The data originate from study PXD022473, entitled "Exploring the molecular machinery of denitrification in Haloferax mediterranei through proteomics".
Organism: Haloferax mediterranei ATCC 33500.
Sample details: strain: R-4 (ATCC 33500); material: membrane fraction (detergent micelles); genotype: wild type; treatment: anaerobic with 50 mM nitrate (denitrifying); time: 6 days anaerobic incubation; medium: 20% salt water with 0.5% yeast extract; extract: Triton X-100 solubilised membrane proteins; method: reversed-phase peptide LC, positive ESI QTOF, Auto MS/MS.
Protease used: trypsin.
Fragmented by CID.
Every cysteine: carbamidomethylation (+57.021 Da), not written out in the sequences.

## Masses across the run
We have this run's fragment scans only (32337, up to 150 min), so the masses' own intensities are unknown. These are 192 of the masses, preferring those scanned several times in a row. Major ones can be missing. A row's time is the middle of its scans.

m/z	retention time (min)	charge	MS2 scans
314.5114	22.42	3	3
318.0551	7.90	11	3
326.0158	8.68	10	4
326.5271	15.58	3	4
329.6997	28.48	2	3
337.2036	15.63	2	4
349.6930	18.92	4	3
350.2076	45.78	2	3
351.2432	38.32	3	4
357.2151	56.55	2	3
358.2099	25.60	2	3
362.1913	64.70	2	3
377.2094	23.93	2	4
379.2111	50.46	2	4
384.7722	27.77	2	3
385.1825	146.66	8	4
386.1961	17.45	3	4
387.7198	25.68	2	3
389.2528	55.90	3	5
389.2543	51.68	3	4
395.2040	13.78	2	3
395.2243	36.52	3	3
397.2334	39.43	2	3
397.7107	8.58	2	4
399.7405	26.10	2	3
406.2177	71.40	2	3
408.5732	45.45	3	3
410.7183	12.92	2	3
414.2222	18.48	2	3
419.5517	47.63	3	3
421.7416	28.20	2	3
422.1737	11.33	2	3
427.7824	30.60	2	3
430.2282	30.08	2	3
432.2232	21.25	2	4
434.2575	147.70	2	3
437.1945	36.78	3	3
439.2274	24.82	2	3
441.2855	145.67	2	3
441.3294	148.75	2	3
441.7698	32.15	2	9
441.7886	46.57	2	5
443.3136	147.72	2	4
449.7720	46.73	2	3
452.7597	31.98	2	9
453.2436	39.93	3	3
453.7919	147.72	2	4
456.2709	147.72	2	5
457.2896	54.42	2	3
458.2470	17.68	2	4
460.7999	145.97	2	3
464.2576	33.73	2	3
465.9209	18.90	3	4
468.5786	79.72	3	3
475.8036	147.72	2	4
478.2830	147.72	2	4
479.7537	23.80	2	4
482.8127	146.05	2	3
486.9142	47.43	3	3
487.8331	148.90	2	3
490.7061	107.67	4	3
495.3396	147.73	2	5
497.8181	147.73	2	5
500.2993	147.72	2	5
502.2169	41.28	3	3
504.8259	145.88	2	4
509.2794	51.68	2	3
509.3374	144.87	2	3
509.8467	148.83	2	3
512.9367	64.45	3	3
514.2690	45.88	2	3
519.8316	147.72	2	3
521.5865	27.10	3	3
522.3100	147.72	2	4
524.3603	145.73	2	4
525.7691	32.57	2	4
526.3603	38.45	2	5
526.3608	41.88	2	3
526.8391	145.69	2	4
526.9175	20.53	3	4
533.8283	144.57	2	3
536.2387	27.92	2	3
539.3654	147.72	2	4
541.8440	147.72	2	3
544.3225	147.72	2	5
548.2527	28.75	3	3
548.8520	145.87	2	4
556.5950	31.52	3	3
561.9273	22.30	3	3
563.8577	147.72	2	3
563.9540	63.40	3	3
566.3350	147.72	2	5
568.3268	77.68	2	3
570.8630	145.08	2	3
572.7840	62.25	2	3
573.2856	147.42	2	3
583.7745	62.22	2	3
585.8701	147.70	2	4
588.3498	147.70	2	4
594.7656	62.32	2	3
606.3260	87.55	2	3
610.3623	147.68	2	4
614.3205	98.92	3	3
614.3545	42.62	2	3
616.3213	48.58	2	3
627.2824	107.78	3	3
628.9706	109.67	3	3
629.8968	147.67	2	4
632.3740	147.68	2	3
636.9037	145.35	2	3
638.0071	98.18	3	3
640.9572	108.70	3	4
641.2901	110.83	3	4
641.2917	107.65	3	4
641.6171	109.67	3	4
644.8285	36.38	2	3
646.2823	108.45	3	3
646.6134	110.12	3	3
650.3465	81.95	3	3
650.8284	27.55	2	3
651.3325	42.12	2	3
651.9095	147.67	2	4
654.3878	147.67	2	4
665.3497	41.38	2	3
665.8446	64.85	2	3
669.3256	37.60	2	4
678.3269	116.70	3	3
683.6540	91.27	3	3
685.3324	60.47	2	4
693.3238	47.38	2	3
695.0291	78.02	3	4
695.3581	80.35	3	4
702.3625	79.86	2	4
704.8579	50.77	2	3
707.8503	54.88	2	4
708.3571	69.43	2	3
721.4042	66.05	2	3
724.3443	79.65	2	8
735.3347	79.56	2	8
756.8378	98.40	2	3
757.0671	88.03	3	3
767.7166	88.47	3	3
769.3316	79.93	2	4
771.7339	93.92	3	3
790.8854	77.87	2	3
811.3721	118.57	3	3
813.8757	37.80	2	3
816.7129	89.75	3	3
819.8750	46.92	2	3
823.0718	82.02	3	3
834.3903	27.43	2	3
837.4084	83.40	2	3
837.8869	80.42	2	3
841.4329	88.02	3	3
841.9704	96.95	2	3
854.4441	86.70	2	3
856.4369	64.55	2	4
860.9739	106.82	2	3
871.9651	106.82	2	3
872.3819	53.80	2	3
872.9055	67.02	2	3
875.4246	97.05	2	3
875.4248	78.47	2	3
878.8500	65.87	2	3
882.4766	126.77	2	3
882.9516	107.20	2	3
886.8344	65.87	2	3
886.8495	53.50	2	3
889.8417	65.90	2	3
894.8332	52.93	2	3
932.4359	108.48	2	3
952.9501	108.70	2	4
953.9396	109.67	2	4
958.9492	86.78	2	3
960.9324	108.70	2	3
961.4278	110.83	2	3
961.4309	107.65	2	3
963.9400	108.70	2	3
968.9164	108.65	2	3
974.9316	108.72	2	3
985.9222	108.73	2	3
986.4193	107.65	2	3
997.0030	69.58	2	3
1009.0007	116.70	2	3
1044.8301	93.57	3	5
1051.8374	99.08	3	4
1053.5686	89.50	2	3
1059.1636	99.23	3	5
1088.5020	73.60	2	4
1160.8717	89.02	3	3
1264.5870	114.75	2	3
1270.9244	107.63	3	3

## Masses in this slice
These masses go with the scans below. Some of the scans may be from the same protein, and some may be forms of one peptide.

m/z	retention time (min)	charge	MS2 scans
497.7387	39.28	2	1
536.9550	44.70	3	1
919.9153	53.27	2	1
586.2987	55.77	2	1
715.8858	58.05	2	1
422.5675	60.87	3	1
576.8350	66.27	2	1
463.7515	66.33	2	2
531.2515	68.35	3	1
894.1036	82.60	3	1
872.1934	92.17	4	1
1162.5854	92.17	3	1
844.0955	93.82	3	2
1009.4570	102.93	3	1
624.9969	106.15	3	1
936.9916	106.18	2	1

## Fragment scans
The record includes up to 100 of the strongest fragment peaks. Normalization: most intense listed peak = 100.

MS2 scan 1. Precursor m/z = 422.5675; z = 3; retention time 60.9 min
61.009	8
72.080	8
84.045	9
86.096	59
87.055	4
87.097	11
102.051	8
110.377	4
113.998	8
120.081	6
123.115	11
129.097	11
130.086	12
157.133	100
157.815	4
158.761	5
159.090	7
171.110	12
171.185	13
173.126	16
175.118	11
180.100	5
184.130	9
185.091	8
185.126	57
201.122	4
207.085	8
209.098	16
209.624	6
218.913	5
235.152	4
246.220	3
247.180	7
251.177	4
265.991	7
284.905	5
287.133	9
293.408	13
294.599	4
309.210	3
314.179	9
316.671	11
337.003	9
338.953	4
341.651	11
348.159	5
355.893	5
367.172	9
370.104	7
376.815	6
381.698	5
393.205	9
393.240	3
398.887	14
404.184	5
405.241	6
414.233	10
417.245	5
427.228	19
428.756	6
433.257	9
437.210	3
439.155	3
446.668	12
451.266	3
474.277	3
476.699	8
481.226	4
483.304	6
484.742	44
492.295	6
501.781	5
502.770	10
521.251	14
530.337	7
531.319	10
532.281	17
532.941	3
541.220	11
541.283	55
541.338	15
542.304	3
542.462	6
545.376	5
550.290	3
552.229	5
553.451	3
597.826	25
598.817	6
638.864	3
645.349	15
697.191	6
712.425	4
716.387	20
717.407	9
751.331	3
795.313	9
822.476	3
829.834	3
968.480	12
Fragment matches: 175.118 = y1, 417.245 = y3, 530.337 = y4, 645.349 = y5, 716.387 = y6, 427.228 = y7++, 968.480 = y8, 484.742 = y8++, 541.283 = y9++, 597.826 = y10++, 398.887 = y10+++, 185.126 = b2, 550.290 = b5, 287.133 = y2-NH3, 314.179 = y5-H2O++, 532.281 = b5-H2O, 157.133 = a2, 437.210 = internal LDHA, 439.155 = internal DHAD, 84.045 = E-H2O immonium, 86.096 = L/I immonium
ID: ALLDHADLLER, probability 0.99
From: tRNA-guanine(15) transglycosylase (tgt, I3R6C8)

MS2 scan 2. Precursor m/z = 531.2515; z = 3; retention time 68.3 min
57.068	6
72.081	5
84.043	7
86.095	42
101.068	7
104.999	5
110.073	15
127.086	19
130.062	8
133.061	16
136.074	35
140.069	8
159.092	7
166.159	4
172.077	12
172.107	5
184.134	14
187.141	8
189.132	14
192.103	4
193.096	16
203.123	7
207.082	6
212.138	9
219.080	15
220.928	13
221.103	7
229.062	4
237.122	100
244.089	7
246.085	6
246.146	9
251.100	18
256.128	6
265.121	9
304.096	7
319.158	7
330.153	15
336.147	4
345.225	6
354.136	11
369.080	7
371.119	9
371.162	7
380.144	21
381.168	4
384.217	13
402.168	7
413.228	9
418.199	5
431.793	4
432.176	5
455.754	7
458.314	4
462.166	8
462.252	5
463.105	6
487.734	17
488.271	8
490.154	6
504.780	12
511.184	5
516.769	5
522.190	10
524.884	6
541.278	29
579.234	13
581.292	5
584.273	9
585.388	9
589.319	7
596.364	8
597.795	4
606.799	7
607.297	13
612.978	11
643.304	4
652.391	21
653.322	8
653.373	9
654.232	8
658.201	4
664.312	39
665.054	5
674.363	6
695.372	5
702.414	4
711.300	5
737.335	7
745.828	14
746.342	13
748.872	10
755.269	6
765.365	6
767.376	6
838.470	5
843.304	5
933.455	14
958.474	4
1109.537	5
Fragment matches: 345.225 = y3, 458.314 = y4, 652.391 = y6, 838.470 = y7, 541.278 = y10++, 606.799 = y11++, 664.312 = y12++, 265.121 = b2, 380.144 = b3, 511.184 = b4, 597.795 = y11-H2O++, 737.335 = y13-NH3++, 237.122 = a2, 304.096 = internal DMG, 381.168 = internal WGH, 72.081 = V immonium, 86.095 = L/I immonium, 110.073 = H immonium, 136.074 = Y immonium, 159.092 = W immonium
ID: TYDMGDAWGHLAVR, probability 0.99
From: Glyoxalase (glo, I3R2Z5)

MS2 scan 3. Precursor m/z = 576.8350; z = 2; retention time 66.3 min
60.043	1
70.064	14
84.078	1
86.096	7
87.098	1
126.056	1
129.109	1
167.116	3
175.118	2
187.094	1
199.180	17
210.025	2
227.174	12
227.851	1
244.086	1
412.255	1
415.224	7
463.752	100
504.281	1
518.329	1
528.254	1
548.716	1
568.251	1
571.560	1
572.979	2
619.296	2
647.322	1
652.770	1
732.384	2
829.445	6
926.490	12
Fragment matches: 175.118 = y1, 504.281 = y4, 619.296 = y5, 732.384 = y6, 829.445 = y7, 415.224 = y7++, 926.490 = y8, 463.752 = y8++, 227.174 = b2, 199.180 = a2, 70.064 = P immonium, 86.096 = L/I immonium, 87.098 = L/I immonium isotope
ID: LLPPLDVTER, probability 0.75 / ILPPLDVTER, probability 0.25
From: 4-aminobutyrate aminotransferase (gabT, I3R6J3)

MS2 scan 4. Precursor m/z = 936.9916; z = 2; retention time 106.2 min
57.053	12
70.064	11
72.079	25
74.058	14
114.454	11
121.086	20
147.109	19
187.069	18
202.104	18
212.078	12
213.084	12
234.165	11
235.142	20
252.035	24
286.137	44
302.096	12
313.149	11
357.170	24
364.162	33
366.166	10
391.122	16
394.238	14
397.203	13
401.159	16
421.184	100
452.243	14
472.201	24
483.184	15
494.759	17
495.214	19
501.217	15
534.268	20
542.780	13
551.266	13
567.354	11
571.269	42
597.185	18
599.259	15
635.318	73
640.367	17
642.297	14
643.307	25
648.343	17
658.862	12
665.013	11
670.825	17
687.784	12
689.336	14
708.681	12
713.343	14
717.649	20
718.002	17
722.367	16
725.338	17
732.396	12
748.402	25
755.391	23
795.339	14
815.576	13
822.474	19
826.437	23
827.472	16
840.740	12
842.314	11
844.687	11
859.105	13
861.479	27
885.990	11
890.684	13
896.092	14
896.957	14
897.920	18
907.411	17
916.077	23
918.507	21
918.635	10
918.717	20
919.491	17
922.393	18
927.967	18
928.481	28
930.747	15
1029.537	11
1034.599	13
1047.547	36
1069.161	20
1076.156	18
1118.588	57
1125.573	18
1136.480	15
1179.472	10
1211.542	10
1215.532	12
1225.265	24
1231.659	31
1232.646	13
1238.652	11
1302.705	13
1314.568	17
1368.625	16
Fragment matches: 364.162 = y3, 421.184 = y4, 534.268 = y5, 635.318 = y6, 748.402 = y7, 861.479 = y8, 918.507 = y9, 1047.547 = y10, 1118.588 = y11, 1231.659 = y12, 1302.705 = y13, 187.069 = b2, 286.137 = b3, 571.269 = b6, 642.297 = b7, 755.391 = b8, 826.437 = b9, 1125.573 = b12, 1238.652 = b13, 1029.537 = y10-H2O, 927.967 = precursor-H2O++, 928.481 = precursor-NH3++, 72.079 = V immonium, 74.058 = T immonium
ID: DAVVDAALAEGLLTLGCGK, probability 0.99
From: 4-aminobutyrate aminotransferase (gabT, I3R6J3)

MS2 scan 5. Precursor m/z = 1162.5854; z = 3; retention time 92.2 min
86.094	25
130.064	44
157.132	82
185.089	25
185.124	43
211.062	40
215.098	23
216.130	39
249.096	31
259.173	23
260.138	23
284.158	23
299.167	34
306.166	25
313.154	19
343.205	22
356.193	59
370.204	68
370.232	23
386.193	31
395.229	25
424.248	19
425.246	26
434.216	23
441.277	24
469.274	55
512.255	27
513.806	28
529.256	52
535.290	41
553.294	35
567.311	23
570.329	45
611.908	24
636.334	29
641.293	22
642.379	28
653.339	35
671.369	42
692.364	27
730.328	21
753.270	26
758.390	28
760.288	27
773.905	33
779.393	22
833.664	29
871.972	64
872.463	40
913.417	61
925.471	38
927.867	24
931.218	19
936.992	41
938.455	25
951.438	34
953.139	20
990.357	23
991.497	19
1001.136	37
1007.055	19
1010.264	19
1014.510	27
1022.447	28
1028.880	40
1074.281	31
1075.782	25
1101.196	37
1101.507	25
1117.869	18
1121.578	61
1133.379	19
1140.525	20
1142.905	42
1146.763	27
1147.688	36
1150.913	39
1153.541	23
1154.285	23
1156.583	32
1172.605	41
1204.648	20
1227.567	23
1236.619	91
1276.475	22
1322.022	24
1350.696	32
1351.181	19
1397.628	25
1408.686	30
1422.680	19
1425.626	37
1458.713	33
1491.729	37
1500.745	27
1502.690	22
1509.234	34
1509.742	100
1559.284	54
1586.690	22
Fragment matches: 642.379 = y6, 513.806 = y9++, 692.364 = y12++, 773.905 = y13++, 871.972 = y15++, 1121.578 = y20++, 1236.619 = y22++, 1350.696 = y24++, 1458.713 = y26++, 1509.234 = y27++, 185.124 = b2, 370.204 = b4, 469.274 = b5, 570.329 = b6, 671.369 = b7, 1014.510 = b10, 1422.680 = b26++, 1500.745 = y27-NH3++, 553.294 = b6-NH3, 1227.567 = b12-NH3, 157.132 = a2, 441.277 = a5, 1156.583 = precursor-H2O+++, 86.094 = L/I immonium, 1509.742 = y27++ isotope
ID: ALGQVTTDDIETGDVVEPVYVEELRDPEVGIK, probability 0.90
From: Nucleic acid-binding protein (bktBb, I3RA71)

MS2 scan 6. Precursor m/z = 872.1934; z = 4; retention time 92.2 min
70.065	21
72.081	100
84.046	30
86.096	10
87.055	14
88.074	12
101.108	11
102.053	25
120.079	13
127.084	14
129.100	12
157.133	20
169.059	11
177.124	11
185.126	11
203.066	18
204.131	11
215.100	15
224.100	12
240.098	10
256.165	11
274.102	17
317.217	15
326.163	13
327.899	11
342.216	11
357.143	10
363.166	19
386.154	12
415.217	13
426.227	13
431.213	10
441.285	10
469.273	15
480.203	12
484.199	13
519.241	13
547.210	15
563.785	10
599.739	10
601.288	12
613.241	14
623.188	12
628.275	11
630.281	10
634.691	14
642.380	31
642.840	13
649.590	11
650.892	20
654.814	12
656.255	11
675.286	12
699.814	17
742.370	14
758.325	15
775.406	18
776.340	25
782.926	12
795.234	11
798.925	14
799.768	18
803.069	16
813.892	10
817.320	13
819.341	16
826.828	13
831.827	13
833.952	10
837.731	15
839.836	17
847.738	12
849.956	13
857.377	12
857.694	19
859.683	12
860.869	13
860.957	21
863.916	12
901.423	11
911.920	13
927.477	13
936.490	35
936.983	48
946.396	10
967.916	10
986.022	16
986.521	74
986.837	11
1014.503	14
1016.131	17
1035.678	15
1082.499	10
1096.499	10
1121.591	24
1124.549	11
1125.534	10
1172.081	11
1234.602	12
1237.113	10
Same neutral mass as scan 5, in a different charge state and at about the same time. The peaks in common include scan 5's b2, b5, b10, y6 and y20++.
Fragment matches: 317.217 = y3, 642.380 = y6, 642.840 = y11++, 936.490 = y16++, 986.022 = y17++, 1121.591 = y20++, 185.126 = b2, 469.273 = b5, 901.423 = b9, 1014.503 = b10, 927.477 = y16-H2O++, 1125.534 = b11-H2O, 157.133 = a2, 274.102 = internal TGD, 70.065 = P immonium, 72.081 = V immonium, 86.096 = L/I immonium, 101.108 = K immonium, 102.053 = E immonium
ID: ALGQVTTDDIETGDVVEPVYVEELRDPEVGIK, probability 0.90
From: Nucleic acid-binding protein (bktBb, I3RA71)

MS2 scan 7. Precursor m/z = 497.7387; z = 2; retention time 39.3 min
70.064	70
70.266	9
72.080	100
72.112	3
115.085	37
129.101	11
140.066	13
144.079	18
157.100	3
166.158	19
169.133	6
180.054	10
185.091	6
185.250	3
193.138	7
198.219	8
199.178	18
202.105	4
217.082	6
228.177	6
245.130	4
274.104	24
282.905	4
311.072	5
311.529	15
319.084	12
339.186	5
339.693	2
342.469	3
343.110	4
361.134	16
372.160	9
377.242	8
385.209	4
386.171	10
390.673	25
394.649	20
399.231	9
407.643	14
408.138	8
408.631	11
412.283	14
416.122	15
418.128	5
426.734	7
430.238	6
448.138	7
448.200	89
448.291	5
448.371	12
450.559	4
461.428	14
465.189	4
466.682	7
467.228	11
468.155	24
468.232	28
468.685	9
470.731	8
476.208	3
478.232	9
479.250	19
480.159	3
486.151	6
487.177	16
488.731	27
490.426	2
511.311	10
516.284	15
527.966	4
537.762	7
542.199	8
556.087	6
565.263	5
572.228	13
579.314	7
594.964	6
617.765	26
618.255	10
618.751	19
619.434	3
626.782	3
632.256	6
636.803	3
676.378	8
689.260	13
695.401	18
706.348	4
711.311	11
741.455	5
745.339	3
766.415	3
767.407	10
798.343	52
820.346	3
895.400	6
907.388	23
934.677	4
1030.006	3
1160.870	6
Fragment matches: 711.311 = y5, 798.343 = y6, 895.400 = y7, 448.200 = y7++, 820.346 = b7, 390.673 = y6-H2O++, 169.133 = a2, 488.731 = precursor-H2O++, 70.064 = P immonium, 72.080 = V immonium
ID: VPSEEFMR, probability 0.25 / something else, probability 0.75
From: 4-aminobutyrate aminotransferase (gabT, I3R6J3), if the peptide is right

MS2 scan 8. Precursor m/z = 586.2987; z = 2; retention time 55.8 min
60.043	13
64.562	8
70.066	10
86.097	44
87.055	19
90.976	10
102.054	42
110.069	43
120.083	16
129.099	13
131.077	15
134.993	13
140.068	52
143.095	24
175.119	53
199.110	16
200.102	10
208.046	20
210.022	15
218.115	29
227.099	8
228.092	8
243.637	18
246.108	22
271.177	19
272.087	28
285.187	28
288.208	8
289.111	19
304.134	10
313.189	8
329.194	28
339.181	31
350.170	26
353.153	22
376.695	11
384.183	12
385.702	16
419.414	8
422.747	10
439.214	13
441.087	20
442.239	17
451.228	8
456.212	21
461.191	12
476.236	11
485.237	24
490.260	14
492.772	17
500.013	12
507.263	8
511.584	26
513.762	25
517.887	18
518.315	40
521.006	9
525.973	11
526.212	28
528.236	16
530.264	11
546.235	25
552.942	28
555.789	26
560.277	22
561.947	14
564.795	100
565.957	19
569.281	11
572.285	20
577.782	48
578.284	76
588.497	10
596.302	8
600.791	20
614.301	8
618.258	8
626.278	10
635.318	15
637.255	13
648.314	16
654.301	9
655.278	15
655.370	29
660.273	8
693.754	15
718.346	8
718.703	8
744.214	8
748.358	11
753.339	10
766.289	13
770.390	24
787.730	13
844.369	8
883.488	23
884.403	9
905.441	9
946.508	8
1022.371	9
Fragment matches: 175.119 = y1, 288.208 = y2, 518.315 = y4, 655.370 = y5, 770.390 = y6, 385.702 = y6++, 883.488 = y7, 442.239 = y7++, 492.772 = y8++, 289.111 = b3, 753.339 = b7, 884.403 = b8, 271.177 = y2-NH3, 376.695 = y6-H2O++, 384.183 = b4-H2O, 577.782 = precursor-NH3++, 60.043 = S immonium, 86.097 = L/I immonium, 110.069 = H immonium
ID: (carb)-SGTLDHVMLR, probability 0.85 / something else, probability 0.15
From: Glyoxalase (glo, I3R2Z5)

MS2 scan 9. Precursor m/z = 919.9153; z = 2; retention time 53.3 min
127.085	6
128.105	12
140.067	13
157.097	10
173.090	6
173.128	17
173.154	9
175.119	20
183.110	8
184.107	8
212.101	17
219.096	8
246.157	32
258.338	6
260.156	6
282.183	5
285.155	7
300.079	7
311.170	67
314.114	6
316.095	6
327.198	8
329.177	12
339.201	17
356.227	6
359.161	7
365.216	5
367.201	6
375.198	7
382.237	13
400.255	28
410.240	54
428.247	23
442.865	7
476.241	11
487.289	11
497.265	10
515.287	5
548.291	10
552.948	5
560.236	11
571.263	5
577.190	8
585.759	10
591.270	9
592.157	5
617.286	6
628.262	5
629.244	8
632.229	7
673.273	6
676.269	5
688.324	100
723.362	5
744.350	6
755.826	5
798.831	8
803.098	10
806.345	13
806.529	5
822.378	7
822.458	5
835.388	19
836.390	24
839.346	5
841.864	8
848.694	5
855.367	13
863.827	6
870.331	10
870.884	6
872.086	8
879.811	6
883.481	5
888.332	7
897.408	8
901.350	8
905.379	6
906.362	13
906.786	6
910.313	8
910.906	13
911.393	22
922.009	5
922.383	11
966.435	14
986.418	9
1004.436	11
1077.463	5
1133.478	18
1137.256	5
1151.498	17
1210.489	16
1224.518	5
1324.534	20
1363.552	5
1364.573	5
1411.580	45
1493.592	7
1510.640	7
Fragment matches: 175.119 = y1, 246.157 = y2, 375.198 = y3, 476.241 = y4, 591.270 = y5, 688.324 = y6, 835.388 = y7, 966.435 = y8, 1210.489 = y10, 1324.534 = y11, 1411.580 = y12, 1510.640 = y13, 755.826 = y13++, 806.345 = y14++, 841.864 = y15++, 157.097 = b2, 329.177 = b4, 428.247 = b5, 515.287 = b6, 744.350 = b8, 1004.436 = b10, 1151.498 = b11, 1077.463 = y9-H2O, 1493.592 = y13-NH3, 311.170 = b4-H2O, 410.240 = b5-H2O, 497.265 = b6-H2O, 986.418 = b10-H2O, 1133.478 = b11-H2O, 400.255 = a5, 487.289 = a6, 910.906 = precursor-H2O++, 911.393 = precursor-NH3++, 173.090 = internal AT
ID: VGATVSNDEMFPDTEAR, probability 0.99
From: 4-aminobutyrate aminotransferase (gabT, I3R6J3)

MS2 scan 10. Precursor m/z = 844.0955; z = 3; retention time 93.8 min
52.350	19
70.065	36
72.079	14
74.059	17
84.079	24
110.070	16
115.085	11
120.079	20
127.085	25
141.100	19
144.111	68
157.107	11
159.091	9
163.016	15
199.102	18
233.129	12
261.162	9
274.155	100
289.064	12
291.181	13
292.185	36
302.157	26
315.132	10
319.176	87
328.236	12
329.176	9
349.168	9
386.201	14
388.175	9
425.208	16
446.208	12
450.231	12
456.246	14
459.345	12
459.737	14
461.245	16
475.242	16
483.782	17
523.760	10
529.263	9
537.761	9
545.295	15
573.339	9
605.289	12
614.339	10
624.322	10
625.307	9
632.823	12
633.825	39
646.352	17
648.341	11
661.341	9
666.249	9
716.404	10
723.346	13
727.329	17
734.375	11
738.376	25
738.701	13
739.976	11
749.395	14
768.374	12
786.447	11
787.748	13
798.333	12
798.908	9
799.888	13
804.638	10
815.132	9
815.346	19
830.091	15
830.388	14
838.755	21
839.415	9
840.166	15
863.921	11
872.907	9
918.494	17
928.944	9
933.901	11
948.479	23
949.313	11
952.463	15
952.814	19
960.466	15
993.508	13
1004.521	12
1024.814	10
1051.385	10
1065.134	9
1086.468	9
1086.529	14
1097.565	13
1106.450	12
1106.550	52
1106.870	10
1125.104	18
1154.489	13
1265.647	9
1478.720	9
Fragment matches: none made
ID: unassigned

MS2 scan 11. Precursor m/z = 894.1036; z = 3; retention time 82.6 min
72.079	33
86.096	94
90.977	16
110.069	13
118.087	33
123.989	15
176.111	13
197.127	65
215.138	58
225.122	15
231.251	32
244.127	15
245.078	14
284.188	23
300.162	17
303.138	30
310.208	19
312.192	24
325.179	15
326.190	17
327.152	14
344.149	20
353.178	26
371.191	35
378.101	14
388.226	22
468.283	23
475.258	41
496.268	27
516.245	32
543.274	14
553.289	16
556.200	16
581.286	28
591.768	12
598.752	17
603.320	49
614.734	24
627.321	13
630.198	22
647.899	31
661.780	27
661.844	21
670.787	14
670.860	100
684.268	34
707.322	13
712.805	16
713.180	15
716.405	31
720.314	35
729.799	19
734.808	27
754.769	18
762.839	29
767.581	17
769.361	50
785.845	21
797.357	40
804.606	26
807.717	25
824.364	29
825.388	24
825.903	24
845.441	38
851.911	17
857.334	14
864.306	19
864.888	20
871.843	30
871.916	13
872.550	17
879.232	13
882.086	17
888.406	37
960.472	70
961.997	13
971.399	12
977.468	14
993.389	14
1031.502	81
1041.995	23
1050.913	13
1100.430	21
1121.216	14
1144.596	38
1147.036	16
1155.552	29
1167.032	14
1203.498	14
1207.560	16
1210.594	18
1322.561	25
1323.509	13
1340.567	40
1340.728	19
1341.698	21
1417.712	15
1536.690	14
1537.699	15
Fragment matches: 388.226 = y4, 475.258 = y5, 603.320 = y6, 716.405 = y7, 845.441 = y8, 960.472 = y9, 1031.502 = y10, 1144.596 = y11, 1340.728 = y13, 670.860 = y13++, 1155.552 = y21++, 371.191 = b3, 1340.567 = b11, 670.787 = b11++, 1536.690 = b13, 825.388 = b14++, 1147.036 = b20++, 661.844 = y13-H2O++, 1210.594 = y22-H2O++, 225.122 = b2-H2O, 353.178 = b3-H2O, 581.286 = b5-H2O, 1322.561 = b11-H2O, 661.780 = b11-H2O++, 851.911 = b15-H2O++, 1167.032 = b21-NH3++, 215.138 = a2, 888.406 = precursor-NH3+++, 197.127 = internal PV, 244.127 = internal SGV, 245.078 = internal DE, 72.079 = V immonium, 86.096 = L/I immonium, 110.069 = H immonium, 1537.699 = b13 isotope
ID: ELQDICSEHDIPVIADEIQSGVGR, probability 0.90
From: 4-aminobutyrate aminotransferase (gabT, I3R6J3)

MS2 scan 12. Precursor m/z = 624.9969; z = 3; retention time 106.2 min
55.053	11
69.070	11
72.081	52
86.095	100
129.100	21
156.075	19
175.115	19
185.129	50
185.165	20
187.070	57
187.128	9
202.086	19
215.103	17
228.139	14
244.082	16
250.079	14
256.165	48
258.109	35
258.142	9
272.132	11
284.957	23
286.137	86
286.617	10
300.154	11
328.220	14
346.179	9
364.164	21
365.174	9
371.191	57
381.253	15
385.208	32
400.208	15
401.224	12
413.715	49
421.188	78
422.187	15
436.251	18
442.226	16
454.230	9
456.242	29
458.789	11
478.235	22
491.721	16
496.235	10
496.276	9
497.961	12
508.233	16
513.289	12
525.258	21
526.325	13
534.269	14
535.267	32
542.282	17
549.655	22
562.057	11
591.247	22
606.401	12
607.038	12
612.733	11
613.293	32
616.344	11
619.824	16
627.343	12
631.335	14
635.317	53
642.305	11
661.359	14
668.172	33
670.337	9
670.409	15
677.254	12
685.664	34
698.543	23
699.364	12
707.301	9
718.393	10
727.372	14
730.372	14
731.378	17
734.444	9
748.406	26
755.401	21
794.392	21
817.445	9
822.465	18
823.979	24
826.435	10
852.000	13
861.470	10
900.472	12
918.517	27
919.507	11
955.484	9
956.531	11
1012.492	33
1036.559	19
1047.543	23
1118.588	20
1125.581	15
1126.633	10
The same neutral mass as scan 4, in a different charge state and at about the same time. Recurring here: that scan's y4, y5, y6, y7, y8, y9, y10 and y11.
Fragment matches: 364.164 = y3, 421.188 = y4, 534.269 = y5, 635.317 = y6, 748.406 = y7, 861.470 = y8, 918.517 = y9, 1047.543 = y10, 1118.588 = y11, 616.344 = y12++, 187.070 = b2, 286.137 = b3, 385.208 = b4, 642.305 = b7, 755.401 = b8, 826.435 = b9, 955.484 = b10, 1012.492 = b11, 1125.581 = b12, 731.378 = y7-NH3, 258.142 = a3, 256.165 = internal AAL, 258.109 = internal DAA, 300.154 = internal EGL, 328.220 = internal LLT, 371.191 = internal DAAL, 72.081 = V immonium, 86.095 = L/I immonium
ID: DAVVDAALAEGLLTLGCGK, probability 0.99
From: 4-aminobutyrate aminotransferase (gabT, I3R6J3)

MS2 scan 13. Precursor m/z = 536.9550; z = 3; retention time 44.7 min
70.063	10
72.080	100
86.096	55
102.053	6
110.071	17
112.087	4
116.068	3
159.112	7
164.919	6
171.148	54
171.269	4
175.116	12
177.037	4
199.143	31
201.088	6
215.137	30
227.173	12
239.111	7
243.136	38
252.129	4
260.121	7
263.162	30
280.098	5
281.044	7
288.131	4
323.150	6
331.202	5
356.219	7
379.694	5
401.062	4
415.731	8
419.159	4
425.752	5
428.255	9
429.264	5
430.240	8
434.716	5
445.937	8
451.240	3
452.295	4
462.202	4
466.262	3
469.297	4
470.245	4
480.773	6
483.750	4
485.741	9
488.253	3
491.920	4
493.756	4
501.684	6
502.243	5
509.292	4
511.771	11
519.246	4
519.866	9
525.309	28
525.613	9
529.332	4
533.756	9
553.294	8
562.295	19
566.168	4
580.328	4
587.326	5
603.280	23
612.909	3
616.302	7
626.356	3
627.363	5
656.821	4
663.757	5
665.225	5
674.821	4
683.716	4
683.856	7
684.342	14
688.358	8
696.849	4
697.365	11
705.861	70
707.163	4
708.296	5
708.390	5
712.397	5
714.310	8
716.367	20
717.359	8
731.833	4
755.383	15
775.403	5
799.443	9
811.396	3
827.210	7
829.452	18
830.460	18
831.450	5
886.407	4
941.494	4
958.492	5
Fragment matches: 175.116 = y1, 331.202 = y3, 428.255 = y4, 525.309 = y5, 263.162 = y5++, 626.356 = y6, 511.771 = y10++, 562.295 = y11++, 705.861 = y13++, 755.383 = y14++, 199.143 = b2, 587.326 = b5, 811.396 = b7, 553.294 = y11-H2O++, 696.849 = y13-H2O++, 533.756 = b10-H2O++, 171.148 = a2, 239.111 = internal TH, 260.121 = internal STA, 288.131 = internal TW, 70.063 = P immonium, 72.080 = V immonium, 110.071 = H immonium, 112.087 = R-NH3 immonium
ID: VVTWTHSTATPPGVR, probability 0.99
From: Nucleic acid-binding protein (bktBb, I3RA71)
Another precursor seems to contribute: LEILDQNAR, charge 2, m/z 536.29; its peaks: 356.219 = b3, 469.297 = b4, 488.253 = y4, 603.280 = y5, 716.367 = y6, 829.452 = y7, 958.492 = y8

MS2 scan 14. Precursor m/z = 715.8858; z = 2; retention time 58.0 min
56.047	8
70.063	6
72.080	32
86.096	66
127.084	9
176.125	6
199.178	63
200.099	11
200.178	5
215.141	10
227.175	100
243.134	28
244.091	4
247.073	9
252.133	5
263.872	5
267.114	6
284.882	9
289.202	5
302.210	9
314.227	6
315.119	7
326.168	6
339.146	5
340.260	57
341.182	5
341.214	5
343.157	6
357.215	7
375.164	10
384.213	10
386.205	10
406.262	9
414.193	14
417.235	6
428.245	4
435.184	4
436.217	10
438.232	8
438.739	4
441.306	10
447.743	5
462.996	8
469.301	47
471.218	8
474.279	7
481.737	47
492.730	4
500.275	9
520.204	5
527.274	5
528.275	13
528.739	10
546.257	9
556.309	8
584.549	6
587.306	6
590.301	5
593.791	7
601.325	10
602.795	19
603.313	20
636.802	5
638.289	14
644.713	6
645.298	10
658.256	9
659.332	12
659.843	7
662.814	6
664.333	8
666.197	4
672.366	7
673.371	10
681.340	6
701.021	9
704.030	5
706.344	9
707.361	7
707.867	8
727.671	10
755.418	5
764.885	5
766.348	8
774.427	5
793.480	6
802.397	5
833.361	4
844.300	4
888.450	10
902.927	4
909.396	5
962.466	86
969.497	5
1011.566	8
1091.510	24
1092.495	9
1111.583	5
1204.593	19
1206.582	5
Fragment matches: 638.289 = y6, 766.348 = y7, 962.466 = y9, 481.737 = y9++, 1091.510 = y10, 546.257 = y10++, 1204.593 = y11, 602.795 = y11++, 227.175 = b2, 340.260 = b3, 469.301 = b4, 793.480 = b7, 375.164 = y7-NH3++, 593.791 = y11-H2O++, 199.178 = a2, 441.306 = a4, 215.141 = internal LE-CO, 243.134 = internal LE, 244.091 = internal GEG, 326.168 = internal EPV, 70.063 = P immonium, 72.080 = V immonium, 86.096 = L/I immonium
ID: LILEPVQGEGGYR, probability 0.99
From: 4-aminobutyrate aminotransferase (gabT, I3R6J3)

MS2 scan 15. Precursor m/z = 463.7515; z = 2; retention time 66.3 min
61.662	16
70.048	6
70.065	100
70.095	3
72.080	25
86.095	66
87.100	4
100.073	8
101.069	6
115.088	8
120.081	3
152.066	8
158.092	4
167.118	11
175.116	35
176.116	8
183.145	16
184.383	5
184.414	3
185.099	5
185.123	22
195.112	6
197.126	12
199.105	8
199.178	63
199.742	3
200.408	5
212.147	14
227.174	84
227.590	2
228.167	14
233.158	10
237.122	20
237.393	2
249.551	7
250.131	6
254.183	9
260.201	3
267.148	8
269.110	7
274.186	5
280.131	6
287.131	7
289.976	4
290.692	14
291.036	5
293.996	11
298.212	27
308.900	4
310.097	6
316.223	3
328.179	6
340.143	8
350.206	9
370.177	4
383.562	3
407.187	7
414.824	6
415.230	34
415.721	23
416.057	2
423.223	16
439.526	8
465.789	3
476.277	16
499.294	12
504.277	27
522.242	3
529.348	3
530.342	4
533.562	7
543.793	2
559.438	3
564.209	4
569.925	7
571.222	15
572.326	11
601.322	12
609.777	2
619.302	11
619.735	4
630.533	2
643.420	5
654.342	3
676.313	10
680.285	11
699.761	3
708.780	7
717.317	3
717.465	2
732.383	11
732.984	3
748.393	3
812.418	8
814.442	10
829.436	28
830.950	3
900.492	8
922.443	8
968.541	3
Fragment matches: 175.116 = y1, 504.277 = y4, 619.302 = y5, 732.383 = y6, 829.436 = y7, 415.230 = y7++, 195.112 = b2, 423.223 = b4, 158.092 = y1-NH3, 287.131 = y2-NH3, 812.418 = y7-NH3, 167.118 = a2, 70.065 = P immonium, 72.080 = V immonium, 86.095 = L/I immonium, 87.100 = L/I immonium isotope
ID: PPLDVTER, probability 0.98
From: 4-aminobutyrate aminotransferase (gabT, I3R6J3)

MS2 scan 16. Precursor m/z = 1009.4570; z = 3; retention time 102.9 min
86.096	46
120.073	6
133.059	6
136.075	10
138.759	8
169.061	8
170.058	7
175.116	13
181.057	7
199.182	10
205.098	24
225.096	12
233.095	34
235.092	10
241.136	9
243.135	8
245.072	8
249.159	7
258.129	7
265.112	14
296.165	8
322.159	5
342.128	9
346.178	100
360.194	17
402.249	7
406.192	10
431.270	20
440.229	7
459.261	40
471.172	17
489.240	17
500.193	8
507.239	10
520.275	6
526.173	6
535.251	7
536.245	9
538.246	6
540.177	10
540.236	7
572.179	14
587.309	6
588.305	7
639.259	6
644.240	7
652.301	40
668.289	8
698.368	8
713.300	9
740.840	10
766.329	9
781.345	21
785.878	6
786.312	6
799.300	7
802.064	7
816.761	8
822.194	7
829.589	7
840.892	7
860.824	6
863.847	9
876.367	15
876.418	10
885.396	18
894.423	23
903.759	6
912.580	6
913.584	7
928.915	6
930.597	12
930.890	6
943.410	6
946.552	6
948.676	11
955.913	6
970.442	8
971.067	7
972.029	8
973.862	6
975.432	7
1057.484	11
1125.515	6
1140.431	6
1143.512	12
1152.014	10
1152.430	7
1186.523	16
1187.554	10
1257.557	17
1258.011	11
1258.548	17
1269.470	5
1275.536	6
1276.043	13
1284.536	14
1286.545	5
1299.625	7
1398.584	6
Fragment matches: none made
ID: no confident match

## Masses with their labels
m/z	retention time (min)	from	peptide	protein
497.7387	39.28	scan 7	VPSEEFMR (only a guess)	gabT, if the peptide is right
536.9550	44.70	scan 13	VVTWTHSTATPPGVR	bktBb
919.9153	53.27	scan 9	VGATVSNDEMFPDTEAR	gabT
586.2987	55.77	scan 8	(carb)-SGTLDHVMLR	glo
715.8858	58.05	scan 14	LILEPVQGEGGYR	gabT
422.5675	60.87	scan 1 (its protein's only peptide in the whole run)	ALLDHADLLER	tgt (rests on one peptide)
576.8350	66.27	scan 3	LLPPLDVTER (I or L uncertain)	gabT
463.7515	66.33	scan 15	PPLDVTER	gabT
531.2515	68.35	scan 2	TYDMGDAWGHLAVR	glo
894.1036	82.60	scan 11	ELQDICSEHDIPVIADEIQSGVGR	gabT
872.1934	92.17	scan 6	ALGQVTTDDIETGDVVEPVYVEELRDPEVGIK	bktBb
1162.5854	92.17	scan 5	ALGQVTTDDIETGDVVEPVYVEELRDPEVGIK	bktBb
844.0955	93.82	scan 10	no label	-
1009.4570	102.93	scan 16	no label	-
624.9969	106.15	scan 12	DAVVDAALAEGLLTLGCGK	gabT
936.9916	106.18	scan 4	DAVVDAALAEGLLTLGCGK	gabT

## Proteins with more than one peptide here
- Scans 2 and 8: 2 peptides of Glyoxalase (glo, I3R2Z5). These scans cover residues 2-11 and 195-208 of its 259 residues.
- Scans 3, 4, 9, 11, 12, 14 and 15: 6 peptides of 4-aminobutyrate aminotransferase (gabT, I3R6J3). These scans cover residues 226-238, 247-270, 295-311, 385-403 and 408-417 of its 442 residues. Scan 7 may belong here too.
- Scans 5, 6 and 13: 2 peptides of Nucleic acid-binding protein (bktBb, I3RA71). These scans cover residues 41-55 and 74-105 of its 120 residues.